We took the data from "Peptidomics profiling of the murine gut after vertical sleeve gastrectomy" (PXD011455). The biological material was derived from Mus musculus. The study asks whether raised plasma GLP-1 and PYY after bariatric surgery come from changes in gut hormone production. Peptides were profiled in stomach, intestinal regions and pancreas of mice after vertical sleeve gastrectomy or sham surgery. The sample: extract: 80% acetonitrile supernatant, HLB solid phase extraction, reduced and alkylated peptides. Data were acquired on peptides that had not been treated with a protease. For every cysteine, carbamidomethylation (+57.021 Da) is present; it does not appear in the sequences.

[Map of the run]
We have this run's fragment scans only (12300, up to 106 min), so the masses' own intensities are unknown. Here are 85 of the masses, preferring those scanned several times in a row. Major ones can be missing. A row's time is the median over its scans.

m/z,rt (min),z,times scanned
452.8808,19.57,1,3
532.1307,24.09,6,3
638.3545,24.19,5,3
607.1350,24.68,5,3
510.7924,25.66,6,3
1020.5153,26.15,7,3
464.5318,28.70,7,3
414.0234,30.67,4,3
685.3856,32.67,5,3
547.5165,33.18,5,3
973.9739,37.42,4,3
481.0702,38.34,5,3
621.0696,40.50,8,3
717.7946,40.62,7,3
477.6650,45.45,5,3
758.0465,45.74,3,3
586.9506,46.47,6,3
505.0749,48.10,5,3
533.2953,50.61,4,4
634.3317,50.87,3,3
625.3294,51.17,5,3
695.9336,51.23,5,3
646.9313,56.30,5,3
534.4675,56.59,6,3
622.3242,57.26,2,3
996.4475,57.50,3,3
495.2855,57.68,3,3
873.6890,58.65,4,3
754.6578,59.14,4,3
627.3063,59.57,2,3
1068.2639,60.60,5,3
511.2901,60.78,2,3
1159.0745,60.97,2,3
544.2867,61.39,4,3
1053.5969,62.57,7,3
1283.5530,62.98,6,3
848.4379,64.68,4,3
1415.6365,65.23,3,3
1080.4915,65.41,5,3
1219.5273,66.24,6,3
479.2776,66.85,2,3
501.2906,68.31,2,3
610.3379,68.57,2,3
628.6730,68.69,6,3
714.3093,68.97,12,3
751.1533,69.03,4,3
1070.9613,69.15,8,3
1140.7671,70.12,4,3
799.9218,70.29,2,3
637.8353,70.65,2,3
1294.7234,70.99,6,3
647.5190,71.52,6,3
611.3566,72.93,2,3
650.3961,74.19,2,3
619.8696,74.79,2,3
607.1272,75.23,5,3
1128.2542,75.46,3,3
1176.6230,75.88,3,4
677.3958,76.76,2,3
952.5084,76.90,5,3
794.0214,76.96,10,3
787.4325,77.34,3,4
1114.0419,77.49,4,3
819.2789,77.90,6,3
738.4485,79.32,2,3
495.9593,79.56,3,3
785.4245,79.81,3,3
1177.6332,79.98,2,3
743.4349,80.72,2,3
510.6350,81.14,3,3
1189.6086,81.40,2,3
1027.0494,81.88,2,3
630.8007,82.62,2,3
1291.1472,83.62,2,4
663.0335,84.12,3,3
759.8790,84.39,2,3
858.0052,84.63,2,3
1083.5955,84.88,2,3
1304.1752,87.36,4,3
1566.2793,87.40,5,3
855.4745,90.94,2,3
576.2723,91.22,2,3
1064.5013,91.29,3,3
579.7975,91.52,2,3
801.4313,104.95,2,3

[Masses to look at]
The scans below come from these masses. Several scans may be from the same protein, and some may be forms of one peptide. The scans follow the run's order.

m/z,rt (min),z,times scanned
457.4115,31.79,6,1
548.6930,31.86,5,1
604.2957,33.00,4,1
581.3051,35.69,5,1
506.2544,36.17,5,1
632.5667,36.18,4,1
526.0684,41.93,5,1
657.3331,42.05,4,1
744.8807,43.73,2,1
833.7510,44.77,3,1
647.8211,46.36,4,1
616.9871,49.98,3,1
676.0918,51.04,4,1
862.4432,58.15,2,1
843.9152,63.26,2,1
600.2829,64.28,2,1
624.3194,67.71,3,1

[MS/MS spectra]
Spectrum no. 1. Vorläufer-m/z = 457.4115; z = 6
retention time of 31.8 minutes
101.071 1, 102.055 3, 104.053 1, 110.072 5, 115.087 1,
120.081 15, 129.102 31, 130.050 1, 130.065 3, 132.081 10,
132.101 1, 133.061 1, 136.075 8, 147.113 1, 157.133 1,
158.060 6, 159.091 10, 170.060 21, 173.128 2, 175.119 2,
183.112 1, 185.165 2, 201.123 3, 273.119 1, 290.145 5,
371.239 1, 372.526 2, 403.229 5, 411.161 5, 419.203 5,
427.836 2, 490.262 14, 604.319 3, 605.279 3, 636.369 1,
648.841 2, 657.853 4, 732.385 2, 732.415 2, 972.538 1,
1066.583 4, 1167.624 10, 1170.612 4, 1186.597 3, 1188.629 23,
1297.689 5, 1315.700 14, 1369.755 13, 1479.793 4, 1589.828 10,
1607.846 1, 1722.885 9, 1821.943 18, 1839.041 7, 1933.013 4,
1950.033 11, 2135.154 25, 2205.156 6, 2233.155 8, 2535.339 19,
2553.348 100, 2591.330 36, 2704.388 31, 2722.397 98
Putative peptide: WFRDGKKVDQYKGKRDLESLRD - almost certain
Source protein: Thioredoxin domain-containing protein 5 (Txndc5, Q91W90)
Annotation: Q immonium 101.071; E immonium 102.055; F immonium 120.081; Y immonium 136.075; W immonium 159.091; SL-CO internal 173.128; SL-H2O internal 183.112; SL internal 201.123; y2-NH3 273.119; y2 290.145; y3 403.229; FRD internal 419.203; b4 605.279; y6 732.385; y10-H2O 1170.612; y10 1188.629; y12 1479.793; y13-H2O 1589.828; y13 1607.846; y14 1722.885; y15 1821.943; y16-NH3 1933.013; y16 1950.033; y18 2135.154; b18-NH3 2233.155; y21-H2O 2535.339; y21 2553.348

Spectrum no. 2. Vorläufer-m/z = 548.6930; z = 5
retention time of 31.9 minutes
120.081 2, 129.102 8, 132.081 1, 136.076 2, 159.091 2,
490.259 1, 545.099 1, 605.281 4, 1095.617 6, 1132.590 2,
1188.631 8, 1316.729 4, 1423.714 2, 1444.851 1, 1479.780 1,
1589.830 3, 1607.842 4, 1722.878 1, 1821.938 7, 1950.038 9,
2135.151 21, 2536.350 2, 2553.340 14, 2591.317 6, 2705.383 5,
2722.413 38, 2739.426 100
Same neutral mass as scan 1, in a different charge state and at about the same time. Recurring here: that scan's y10, y12, y13, y14, y15, y16, y18 and y21.
Putative peptide: WFRDGKKVDQYKGKRDLESLRD - highly likely
Source protein: Thioredoxin domain-containing protein 5 (Txndc5, Q91W90)
Annotation: F immonium 120.081; Y immonium 136.076; W immonium 159.091; b3 490.259; b4 605.281; b9 1132.590; y10 1188.631; y11 1316.729; b11 1423.714; y12 1479.780; y13-H2O 1589.830; y13 1607.842; y14 1722.878; y15 1821.938; y16 1950.038; y18 2135.151; y21-NH3 2536.350; y21 2553.340; prec 2739.426

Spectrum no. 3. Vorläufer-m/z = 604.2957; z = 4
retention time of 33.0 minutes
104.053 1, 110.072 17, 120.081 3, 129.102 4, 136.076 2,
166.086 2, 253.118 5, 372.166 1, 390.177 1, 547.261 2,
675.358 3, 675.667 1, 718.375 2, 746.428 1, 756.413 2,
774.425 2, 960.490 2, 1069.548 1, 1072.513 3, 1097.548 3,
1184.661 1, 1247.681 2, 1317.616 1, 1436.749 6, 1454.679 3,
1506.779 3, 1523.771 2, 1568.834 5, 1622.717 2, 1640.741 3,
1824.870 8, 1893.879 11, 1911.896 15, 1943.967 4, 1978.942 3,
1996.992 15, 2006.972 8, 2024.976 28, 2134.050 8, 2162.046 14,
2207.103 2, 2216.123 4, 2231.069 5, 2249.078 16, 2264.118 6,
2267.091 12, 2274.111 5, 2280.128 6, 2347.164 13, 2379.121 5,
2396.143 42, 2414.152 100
Putative peptide: FRGGEKVGEHNGGRDLDSLHSF - almost certain
Source protein: Thioredoxin domain-containing protein 5 (Txndc5, Q91W90)
Annotation: H immonium 110.072; F immonium 120.081; y1 166.086; y2 253.118; y3-H2O 372.166; y3 390.177; b5 547.261; b6 675.358; b19+++ 675.667; a7 746.428; b7-H2O 756.413; b7 774.425; b9 960.490; a10 1069.548; y9-NH3 1072.513; b10 1097.548; y12 1317.616; y13 1454.679; y15-H2O 1622.717; y15 1640.741; b17 1824.870; b18-H2O 1893.879; b18 1911.896; y18-H2O 1978.942; a19 1996.992; b19-H2O 2006.972; b19 2024.976; a20 2134.050; b20 2162.046; b21-H2O 2231.069; b21 2249.078; y21 2267.091; prec 2414.152

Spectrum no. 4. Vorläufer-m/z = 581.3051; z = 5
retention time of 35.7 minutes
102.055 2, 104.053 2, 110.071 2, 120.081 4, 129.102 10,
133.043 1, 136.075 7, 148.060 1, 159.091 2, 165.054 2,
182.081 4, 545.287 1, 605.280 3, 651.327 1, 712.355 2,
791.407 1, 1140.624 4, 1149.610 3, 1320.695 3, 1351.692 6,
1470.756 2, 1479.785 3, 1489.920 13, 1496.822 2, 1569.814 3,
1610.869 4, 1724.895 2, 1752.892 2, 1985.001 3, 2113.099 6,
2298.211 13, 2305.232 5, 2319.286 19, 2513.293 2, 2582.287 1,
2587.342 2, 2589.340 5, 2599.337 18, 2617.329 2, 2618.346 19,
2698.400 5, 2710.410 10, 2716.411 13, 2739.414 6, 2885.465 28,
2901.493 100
Relative to scan 2, the neutral mass is about 163.06 Da heavier. Shared peaks include that scan's b4. Moved by the same mass: scan 2's y10 to 1351.692 (y11 here), y11 to 1479.785 (y12 here), y15 to 1985.001 (y16 here), y16 to 2113.099 (y17 here), y18 to 2298.211 (y19 here).
Putative peptide: WFRDGKKVDQYKGKRDLESLRDY - highly likely
Source protein: Thioredoxin domain-containing protein 5 (Txndc5, Q91W90)
Annotation: E immonium 102.055; F immonium 120.081; Y immonium 136.075; W immonium 159.091; y1 182.081; b4 605.280; b11++ 712.355; y19++ 1149.610; y11 1351.692; y12 1479.785; y14-H2O 1752.892; y16 1985.001; y17 2113.099; y19 2298.211; b21-NH3 2589.340; y22-H2O 2698.400; y22 2716.411

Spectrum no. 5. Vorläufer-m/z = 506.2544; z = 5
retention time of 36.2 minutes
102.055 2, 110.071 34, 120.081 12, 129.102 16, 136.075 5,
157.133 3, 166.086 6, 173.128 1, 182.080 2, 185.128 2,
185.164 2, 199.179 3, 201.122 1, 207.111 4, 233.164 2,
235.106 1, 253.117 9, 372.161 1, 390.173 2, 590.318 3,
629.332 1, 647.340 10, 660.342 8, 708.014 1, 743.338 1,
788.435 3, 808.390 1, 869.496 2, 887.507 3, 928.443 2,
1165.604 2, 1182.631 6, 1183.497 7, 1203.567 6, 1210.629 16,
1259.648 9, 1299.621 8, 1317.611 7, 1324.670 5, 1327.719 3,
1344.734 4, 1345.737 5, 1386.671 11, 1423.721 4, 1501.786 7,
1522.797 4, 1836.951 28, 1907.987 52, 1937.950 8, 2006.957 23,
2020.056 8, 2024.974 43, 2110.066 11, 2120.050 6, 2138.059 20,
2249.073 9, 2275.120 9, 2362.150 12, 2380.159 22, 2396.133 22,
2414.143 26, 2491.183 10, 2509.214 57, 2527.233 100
Against scan 3, this peptide measures about 113.08 Da heavier. Shared peaks include scan 3's y1, y2, y3 and y12. Moved by the same mass: scan 3's b5 to 660.342 (b6 here), b6 to 788.435 (b7 here), b7 to 887.507 (b8 here), b10 to 1210.629 (b11 here), b17 to 1937.950 (b18 here).
Putative peptide: LFRGGEKVGEHNGGRDLDSLHSF - almost certain
Source protein: Thioredoxin domain-containing protein 5 (Txndc5, Q91W90)
Annotation: E immonium 102.055; H immonium 110.071; F immonium 120.081; y1 166.086; SL-CO internal 173.128; SL internal 201.122; a2 233.164; y2-H2O 235.106; y2 253.117; y3-H2O 372.161; y3 390.173; b6 660.342; b7 788.435; b8-H2O 869.496; b8 887.507; a11 1182.631; y11 1203.567; b11 1210.629; y12 1317.611; b12 1324.670; b18 1937.950; b19-H2O 2006.957; b19 2024.974; a20 2110.066; b20-H2O 2120.050; b20 2138.059; y21-H2O 2249.073; b21 2275.120; b22 2362.150; y22-H2O 2396.133; y22 2414.143; prec 2527.233

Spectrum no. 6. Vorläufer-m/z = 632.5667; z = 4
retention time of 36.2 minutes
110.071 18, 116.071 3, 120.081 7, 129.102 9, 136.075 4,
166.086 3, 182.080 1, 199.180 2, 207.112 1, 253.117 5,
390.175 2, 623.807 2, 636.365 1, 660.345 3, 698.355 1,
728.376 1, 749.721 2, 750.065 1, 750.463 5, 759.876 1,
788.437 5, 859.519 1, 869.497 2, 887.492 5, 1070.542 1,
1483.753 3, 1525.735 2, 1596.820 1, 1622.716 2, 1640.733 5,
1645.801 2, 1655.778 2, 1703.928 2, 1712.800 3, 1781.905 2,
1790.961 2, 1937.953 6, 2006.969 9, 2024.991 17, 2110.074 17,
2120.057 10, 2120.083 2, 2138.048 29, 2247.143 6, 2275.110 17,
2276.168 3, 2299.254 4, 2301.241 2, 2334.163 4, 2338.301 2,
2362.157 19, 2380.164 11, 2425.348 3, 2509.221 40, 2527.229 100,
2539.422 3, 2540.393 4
The same neutral mass as scan 5, at another charge and at about the same time. Shared peaks include scan 5's b18, b19, b20, b21, b22, y1, y2 and y3.
Putative peptide: LFRGGEKVGEHNGGRDLDSLHSF - highly likely
Source protein: Thioredoxin domain-containing protein 5 (Txndc5, Q91W90)
Annotation: H immonium 110.071; F immonium 120.081; y1 166.086; y2 253.117; y3 390.175; b6 660.345; b7 788.437; b8-H2O 869.497; y15-H2O 1622.716; y15 1640.733; b18 1937.953; b19-H2O 2006.969; b19 2024.991; a20 2110.074; b20-H2O 2120.057; b20 2138.048; b21 2275.110; a22 2334.163; b22 2362.157; prec 2527.229

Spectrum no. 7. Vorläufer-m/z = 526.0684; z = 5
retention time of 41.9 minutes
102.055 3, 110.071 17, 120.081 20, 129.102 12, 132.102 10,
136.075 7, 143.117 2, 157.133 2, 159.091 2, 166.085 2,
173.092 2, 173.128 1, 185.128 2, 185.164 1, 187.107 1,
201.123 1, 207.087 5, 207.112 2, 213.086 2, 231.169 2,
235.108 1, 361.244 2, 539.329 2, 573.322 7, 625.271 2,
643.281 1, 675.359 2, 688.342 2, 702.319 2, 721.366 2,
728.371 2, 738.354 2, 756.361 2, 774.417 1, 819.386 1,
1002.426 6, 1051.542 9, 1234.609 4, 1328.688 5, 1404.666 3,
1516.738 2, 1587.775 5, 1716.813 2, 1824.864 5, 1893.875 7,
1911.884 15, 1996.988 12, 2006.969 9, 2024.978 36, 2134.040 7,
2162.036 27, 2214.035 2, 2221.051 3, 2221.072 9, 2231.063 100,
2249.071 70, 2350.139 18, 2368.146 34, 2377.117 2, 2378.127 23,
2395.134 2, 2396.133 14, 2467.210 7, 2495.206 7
Compared with scan 3, the neutral mass is about 212.15 Da heavier. Recurring here: scan 3's b6, b7, b17, b18, b19, b20 and b21.
Putative peptide: FRGGEKVGEHNGGRDLDSLHSFVL - highly likely
Source protein: Thioredoxin domain-containing protein 5 (Txndc5, Q91W90)
Annotation: E immonium 102.055; H immonium 110.071; F immonium 120.081; y1 132.102; SL-CO internal 173.128; SL internal 201.123; SF-CO internal 207.112; y2 231.169; SF internal 235.108; b6 675.359; b7 774.417; b17 1824.864; b18-H2O 1893.875; b18 1911.884; a19 1996.988; b19-H2O 2006.969; b19 2024.978; a20 2134.040; b20 2162.036; a21 2221.072; b21-H2O 2231.063; b21 2249.071; a22 2368.146; b22-H2O 2378.127; b22 2396.133; a23 2467.210; b23 2495.206

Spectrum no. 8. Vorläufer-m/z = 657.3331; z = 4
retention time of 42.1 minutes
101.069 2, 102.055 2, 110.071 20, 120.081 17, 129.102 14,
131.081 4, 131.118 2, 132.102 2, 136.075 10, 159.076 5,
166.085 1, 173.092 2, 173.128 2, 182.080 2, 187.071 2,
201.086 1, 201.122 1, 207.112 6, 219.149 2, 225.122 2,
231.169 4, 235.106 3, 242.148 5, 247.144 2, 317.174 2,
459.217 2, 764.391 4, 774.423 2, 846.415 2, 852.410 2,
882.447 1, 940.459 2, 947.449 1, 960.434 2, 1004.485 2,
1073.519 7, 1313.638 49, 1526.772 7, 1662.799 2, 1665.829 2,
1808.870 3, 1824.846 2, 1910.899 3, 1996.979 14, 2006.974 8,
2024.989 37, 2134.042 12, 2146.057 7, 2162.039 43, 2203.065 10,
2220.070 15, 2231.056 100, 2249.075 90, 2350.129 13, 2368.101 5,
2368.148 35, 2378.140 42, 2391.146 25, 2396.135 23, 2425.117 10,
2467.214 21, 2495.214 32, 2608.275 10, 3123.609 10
Same neutral mass as scan 7, in a different charge state and at about the same time. Shared peaks include scan 7's b7, b19, b20, b21, b22, b23, y1 and y2.
Putative peptide: FRGGEKVGEHNGGRDLDSLHSFVL - highly likely
Source protein: Thioredoxin domain-containing protein 5 (Txndc5, Q91W90)
Annotation: E immonium 102.055; H immonium 110.071; F immonium 120.081; y1 132.102; GE-CO internal 159.076; SL-CO internal 173.128; GE internal 187.071; SL internal 201.122; SF-CO internal 207.112; FV-CO internal 219.149; y2 231.169; SF internal 235.106; FV internal 247.144; b7 774.423; b16-H2O++ 846.415; b18-H2O++ 947.449; b19-NH3++ 1004.485; a19 1996.979; b19-H2O 2006.974; b19 2024.989; a20 2134.042; b20 2162.039; b21-H2O 2231.056; b21 2249.075; a22 2368.148; b22-H2O 2378.140; b22 2396.135; a23 2467.214; b23 2495.214

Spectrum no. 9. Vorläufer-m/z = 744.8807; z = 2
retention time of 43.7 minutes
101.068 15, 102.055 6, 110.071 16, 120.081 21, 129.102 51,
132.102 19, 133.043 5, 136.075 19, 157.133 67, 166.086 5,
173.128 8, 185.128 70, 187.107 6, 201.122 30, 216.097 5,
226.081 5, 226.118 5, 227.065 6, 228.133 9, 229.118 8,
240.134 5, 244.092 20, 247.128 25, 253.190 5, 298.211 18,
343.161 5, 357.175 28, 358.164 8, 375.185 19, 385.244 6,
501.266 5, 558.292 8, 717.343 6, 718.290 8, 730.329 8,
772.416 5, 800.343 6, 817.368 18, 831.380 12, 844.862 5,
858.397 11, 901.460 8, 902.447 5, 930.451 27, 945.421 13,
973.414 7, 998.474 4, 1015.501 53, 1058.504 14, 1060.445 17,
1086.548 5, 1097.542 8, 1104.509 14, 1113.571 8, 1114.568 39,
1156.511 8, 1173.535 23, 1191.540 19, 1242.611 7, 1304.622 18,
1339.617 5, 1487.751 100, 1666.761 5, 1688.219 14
Putative peptide: AILSGDKSENVQDL - almost certain
Source protein: Heat shock cognate 71 kDa protein (Hspa8, P63017)
Annotation: E immonium 102.055; y1 132.102; a2 157.133; LS-CO internal 173.128; b2 185.128; LS internal 201.122; EN-CO internal 216.097; EN-H2O internal 226.081; VQ internal 228.133; y2-H2O 229.118; EN internal 244.092; y2 247.128; b3 298.211; ENV internal 343.161; y3-H2O 357.175; y3-NH3 358.164; y3 375.185; b4 385.244; y6 717.343; b8 772.416; b9 901.460; b10-NH3 998.474; b10 1015.501; b11-NH3 1097.542; y10 1104.509; b11 1114.568; y11-H2O 1173.535; y11 1191.540; y12 1304.622

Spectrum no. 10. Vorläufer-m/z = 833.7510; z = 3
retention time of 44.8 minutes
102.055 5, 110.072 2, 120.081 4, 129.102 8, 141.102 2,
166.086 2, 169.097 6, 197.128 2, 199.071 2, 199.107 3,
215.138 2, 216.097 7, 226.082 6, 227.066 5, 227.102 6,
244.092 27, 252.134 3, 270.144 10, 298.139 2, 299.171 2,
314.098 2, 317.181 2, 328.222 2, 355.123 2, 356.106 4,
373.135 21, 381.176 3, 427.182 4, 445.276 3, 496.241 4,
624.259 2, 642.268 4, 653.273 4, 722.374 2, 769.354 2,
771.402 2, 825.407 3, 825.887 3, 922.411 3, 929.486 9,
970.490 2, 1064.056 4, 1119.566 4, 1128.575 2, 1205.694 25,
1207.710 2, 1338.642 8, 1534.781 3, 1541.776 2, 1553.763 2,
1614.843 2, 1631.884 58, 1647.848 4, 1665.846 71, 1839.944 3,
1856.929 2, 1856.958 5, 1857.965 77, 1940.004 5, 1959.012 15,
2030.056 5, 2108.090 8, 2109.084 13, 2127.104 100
Putative peptide: NEEPATPEPEAEPPRAPELKQGL - highly likely
Source protein: Thioredoxin domain-containing protein 5 (Txndc5, Q91W90)
Annotation: E immonium 102.055; PA-CO internal 141.102; PA internal 169.097; TP internal 199.107; a2 216.097; b2-H2O 226.082; b2-NH3 227.066; EP internal 227.102; b2 244.092; PAT-H2O internal 252.134; PAT internal 270.144; EPA internal 298.139; y3-H2O 299.171; y3 317.181; b3-H2O 355.123; b3-NH3 356.106; b3 373.135; EEPA internal 427.182; y4 445.276; PATPE internal 496.241; b6-H2O 624.259; b6 642.268; PEPEAE internal 653.273; y17++ 929.486; y20++ 1064.056; y21-H2O++ 1119.566; y21++ 1128.575; y11 1205.694; y15-NH3 1614.843; y15 1631.884; y17-H2O 1839.944; y17 1857.965; y18 1959.012; y19 2030.056; y20-H2O 2109.084; y20 2127.104

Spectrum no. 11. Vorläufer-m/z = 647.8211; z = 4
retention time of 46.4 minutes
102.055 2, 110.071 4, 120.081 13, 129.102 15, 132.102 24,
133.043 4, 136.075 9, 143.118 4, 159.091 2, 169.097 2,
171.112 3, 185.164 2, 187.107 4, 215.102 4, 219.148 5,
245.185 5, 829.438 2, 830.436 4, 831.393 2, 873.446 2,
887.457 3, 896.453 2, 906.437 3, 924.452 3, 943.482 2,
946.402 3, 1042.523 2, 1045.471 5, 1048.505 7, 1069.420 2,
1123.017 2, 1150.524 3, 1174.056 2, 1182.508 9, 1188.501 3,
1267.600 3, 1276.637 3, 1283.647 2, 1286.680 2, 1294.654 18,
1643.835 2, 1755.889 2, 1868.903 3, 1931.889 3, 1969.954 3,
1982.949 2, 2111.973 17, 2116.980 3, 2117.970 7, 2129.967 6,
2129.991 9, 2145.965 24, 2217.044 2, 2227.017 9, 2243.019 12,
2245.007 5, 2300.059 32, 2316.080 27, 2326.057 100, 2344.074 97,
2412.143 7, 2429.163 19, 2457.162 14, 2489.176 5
Putative peptide: VDCTAERNVCSKYSVRGYPTLL - highly likely
Source protein: Thioredoxin domain-containing protein 5 (Txndc5, Q91W90)
Annotation: E immonium 102.055; y1 132.102; C(cam) immonium 133.043; Y immonium 136.075; a2 187.107; b2 215.102; y2 245.185; b8 946.402; b9 1045.471; a18 2117.970; b18 2145.965; b19 2243.019; a20 2316.080; b20-H2O 2326.057; b20 2344.074; a21 2429.163; b21 2457.162; y21 2489.176

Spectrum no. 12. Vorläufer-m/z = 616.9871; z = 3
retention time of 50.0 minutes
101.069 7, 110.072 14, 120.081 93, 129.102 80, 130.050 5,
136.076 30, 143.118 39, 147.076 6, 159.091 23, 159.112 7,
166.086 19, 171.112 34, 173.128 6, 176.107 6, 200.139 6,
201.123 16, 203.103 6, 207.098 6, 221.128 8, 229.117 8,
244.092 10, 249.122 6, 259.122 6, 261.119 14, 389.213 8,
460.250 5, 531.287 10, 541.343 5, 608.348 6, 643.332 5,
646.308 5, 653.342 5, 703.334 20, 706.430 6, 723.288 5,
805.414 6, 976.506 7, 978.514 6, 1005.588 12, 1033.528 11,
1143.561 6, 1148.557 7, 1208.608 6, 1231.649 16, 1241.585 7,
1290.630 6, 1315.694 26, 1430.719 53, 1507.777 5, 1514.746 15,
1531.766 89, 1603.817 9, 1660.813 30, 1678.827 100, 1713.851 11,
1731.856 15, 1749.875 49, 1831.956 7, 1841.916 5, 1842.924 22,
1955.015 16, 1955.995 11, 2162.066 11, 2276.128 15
Putative peptide: VAFTDTERLIGDAAKNQ - almost certain
Source protein: Heat shock cognate 71 kDa protein (Hspa8, P63017) (or a close relative)
Annotation: Q immonium 101.069; F immonium 120.081; y1-NH3 130.050; a2 143.118; y1 147.076; b2 171.112; AK internal 200.139; FT-CO internal 221.128; y2-NH3 244.092; FT internal 249.122; y2 261.119; y3 389.213; y4 460.250; y5 531.287; y6 646.308; y7 703.334; b9 1033.528; y12 1315.694; y13 1430.719; y14-NH3 1514.746; y14 1531.766; y15-H2O 1660.813; y15 1678.827; y16-H2O 1731.856; y16 1749.875

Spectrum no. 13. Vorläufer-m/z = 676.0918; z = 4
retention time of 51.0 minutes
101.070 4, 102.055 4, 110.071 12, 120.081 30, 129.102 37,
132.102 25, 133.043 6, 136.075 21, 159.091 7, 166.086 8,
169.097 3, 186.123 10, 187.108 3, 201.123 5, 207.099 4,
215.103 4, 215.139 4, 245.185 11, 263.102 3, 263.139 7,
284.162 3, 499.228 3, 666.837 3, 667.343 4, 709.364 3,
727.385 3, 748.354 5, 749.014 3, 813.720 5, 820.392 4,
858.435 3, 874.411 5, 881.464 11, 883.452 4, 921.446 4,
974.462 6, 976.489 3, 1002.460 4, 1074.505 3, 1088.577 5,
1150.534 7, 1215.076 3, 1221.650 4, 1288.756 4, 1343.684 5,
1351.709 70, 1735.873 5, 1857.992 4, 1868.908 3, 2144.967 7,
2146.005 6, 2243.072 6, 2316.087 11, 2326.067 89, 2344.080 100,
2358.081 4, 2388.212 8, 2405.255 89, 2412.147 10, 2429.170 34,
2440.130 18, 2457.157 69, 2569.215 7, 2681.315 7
Against scan 11, the neutral mass is about 113.08 Da heavier. Recurring here: scan 11's b2, b18, b20, b21, y1 and y2.
Putative peptide: VDCTAERNVCSKYSVRGYPTLLL - highly likely
Source protein: Thioredoxin domain-containing protein 5 (Txndc5, Q91W90)
Annotation: E immonium 102.055; y1 132.102; C(cam) immonium 133.043; Y immonium 136.075; a2 187.108; b2 215.103; TL internal 215.139; y2 245.185; b19+++ 748.354; b18 2146.005; b19 2243.072; a20 2316.087; b20-H2O 2326.067; b20 2344.080; a21 2429.170; b21-NH3 2440.130; b21 2457.157

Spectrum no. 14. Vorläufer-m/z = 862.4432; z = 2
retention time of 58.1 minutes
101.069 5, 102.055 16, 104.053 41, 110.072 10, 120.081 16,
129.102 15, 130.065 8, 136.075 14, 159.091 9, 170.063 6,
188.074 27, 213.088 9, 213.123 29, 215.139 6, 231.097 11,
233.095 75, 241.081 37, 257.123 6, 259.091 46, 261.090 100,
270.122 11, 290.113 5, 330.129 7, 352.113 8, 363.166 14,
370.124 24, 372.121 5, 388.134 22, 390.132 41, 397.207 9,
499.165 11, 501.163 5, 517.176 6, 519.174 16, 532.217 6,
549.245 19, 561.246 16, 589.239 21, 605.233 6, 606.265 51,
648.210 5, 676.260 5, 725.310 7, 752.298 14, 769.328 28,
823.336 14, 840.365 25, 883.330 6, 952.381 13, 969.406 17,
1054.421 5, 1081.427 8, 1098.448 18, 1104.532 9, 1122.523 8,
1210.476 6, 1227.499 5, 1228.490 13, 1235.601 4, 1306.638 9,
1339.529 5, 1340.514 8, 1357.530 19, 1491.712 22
Putative peptide: ALTEKSFEDTIAQGIT - less likely
Source protein: Thioredoxin domain-containing protein 5 (Txndc5, Q91W90), if the peptide is right
Annotation: y1-H2O 102.055; F immonium 120.081; y2-H2O 215.139; b4-H2O 397.207; b10-H2O 1104.532; b10 1122.523; b11 1235.601; b12 1306.638; b14 1491.712

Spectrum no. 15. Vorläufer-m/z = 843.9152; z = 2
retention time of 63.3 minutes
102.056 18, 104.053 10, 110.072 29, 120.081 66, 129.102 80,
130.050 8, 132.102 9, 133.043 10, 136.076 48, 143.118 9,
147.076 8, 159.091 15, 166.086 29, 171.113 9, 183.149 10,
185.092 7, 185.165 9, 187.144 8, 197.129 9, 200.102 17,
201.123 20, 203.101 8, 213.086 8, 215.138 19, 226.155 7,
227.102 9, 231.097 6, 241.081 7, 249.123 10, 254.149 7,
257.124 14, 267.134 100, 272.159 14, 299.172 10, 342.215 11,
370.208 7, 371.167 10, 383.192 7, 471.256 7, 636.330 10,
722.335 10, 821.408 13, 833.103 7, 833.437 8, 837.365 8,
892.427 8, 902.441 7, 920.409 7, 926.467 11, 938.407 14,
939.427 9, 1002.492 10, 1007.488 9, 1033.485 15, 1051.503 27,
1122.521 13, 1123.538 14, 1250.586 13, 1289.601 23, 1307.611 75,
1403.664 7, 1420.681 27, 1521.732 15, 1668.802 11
Putative peptide: TEKSFEDTIAQGITF - almost certain
Source protein: Thioredoxin domain-containing protein 5 (Txndc5, Q91W90)
Annotation: E immonium 102.056; F immonium 120.081; GI-CO internal 143.118; y1 166.086; GI internal 171.113; TI-CO internal 187.144; TI-H2O internal 197.129; AQ internal 200.102; a2 203.101; b2-H2O 213.086; TI internal 215.138; b2 231.097; y2-H2O 249.123; GIT-H2O internal 254.149; AQG internal 257.124; y2 267.134; GIT internal 272.159; QGI internal 299.172; IAQG internal 370.208; y6 636.330; b6 722.335; y8-NH3 833.437; b7 837.365; b8-H2O 920.409; b8 938.407; b9-H2O 1033.485; b9 1051.503; b10 1122.521; b11 1250.586; b12-H2O 1289.601; b12 1307.611; b13-NH3 1403.664; b13 1420.681; b14 1521.732

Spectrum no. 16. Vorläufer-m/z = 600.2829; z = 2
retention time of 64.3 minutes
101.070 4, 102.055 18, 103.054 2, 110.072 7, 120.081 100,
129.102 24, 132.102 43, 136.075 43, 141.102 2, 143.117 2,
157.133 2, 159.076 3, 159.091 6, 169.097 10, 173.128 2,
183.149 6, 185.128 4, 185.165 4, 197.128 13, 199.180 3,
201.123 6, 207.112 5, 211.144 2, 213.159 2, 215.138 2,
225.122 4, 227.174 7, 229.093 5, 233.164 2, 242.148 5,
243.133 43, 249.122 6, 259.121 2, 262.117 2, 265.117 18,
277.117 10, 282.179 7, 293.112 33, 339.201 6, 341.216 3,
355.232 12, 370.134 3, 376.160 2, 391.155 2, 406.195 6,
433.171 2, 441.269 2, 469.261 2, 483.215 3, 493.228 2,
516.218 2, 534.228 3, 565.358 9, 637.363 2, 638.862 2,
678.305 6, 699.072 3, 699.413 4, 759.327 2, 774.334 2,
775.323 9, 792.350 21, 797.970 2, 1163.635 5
Putative peptide: YELSANNFEL - highly likely
Source protein: Thioredoxin domain-containing protein 5 (Txndc5, Q91W90)
Annotation: E immonium 102.055; F immonium 120.081; y1 132.102; Y immonium 136.075; SA internal 159.076; LS-CO internal 173.128; LS internal 201.123; NN internal 229.093; y2-H2O 243.133; FE-CO internal 249.122; NF internal 262.117; a2 265.117; FE internal 277.117; b2 293.112; NNF internal 376.160; b3 406.195; b4 493.228; b6 678.305; b7-H2O 774.334; b7-NH3 775.323; b7 792.350

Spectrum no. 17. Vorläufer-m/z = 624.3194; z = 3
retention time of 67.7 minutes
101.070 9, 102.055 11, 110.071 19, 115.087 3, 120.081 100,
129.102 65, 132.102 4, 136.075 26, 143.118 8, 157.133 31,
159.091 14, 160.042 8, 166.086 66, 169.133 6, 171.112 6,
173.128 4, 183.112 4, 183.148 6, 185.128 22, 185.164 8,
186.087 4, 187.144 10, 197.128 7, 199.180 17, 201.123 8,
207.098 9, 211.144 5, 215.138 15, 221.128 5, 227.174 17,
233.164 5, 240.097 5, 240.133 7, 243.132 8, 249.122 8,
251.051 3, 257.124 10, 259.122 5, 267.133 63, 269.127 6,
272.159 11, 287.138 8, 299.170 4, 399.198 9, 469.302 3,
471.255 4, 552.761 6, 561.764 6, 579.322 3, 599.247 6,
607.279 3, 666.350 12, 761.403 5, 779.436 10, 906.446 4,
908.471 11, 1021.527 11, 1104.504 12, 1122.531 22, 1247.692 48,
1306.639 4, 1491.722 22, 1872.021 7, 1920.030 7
Relative to scan 15, the neutral mass is about 184.12 Da heavier. Recurring here: scan 15's y1 and y2. Shifted by that mass: that scan's b6 to 906.446 (b8 here), b8 to 1122.531 (b10 here), b10 to 1306.639 (b12 here), b12 to 1491.722 (b14 here).
Putative peptide: ALTEKSFEDTIAQGITF - almost certain
Source protein: Thioredoxin domain-containing protein 5 (Txndc5, Q91W90)
Annotation: Q immonium 101.070; E immonium 102.055; F immonium 120.081; GI-CO internal 143.118; a2 157.133; y1 166.086; GI internal 171.112; b2 185.128; QG internal 186.087; LT-CO internal 187.144; LT-H2O internal 197.128; LT internal 215.138; y2-H2O 249.122; AQG internal 257.124; y2 267.133; b5++ 272.159; QGI internal 299.170; b10-H2O++ 552.761; b10++ 561.764; b8 906.446; b10-H2O 1104.504; b10 1122.531; b12 1306.639; b14 1491.722

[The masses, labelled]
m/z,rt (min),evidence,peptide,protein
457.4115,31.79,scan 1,WFRDGKKVDQYKGKRDLESLRD,Txndc5
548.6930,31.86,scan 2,WFRDGKKVDQYKGKRDLESLRD,Txndc5
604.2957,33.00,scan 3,FRGGEKVGEHNGGRDLDSLHSF,Txndc5
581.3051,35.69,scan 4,WFRDGKKVDQYKGKRDLESLRDY,Txndc5
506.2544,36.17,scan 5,LFRGGEKVGEHNGGRDLDSLHSF,Txndc5
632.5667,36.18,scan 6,LFRGGEKVGEHNGGRDLDSLHSF,Txndc5
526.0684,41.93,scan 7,FRGGEKVGEHNGGRDLDSLHSFVL,Txndc5
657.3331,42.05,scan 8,FRGGEKVGEHNGGRDLDSLHSFVL,Txndc5
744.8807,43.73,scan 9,AILSGDKSENVQDL,Hspa8
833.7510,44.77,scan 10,NEEPATPEPEAEPPRAPELKQGL,Txndc5
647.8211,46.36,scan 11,VDCTAERNVCSKYSVRGYPTLL,Txndc5
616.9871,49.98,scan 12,VAFTDTERLIGDAAKNQ,Hspa8 (or a close relative)
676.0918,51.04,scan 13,VDCTAERNVCSKYSVRGYPTLLL,Txndc5
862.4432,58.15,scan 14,ALTEKSFEDTIAQGIT (only a guess),"Txndc5, if the peptide is right"
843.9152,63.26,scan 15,TEKSFEDTIAQGITF,Txndc5
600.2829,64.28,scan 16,YELSANNFEL,Txndc5
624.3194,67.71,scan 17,ALTEKSFEDTIAQGITF,Txndc5

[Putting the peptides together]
- Scans 1, 2, 3, 4, 5, 6, 7, 8, 10, 11, 13, 15, 16 and 17: 11 peptides of Thioredoxin domain-containing protein 5 (Txndc5, Q91W90). These scans cover residues 155-187, 253-275, 311-327 and 364-410 of its 417 residues. Scan 14 may belong here too.
- Scans 9 and 12: 2 peptides of Heat shock cognate 71 kDa protein (Hspa8, P63017). These scans cover residues 42-58 and 378-391 of its 646 residues. 1 of the peptides could also come from a close relative.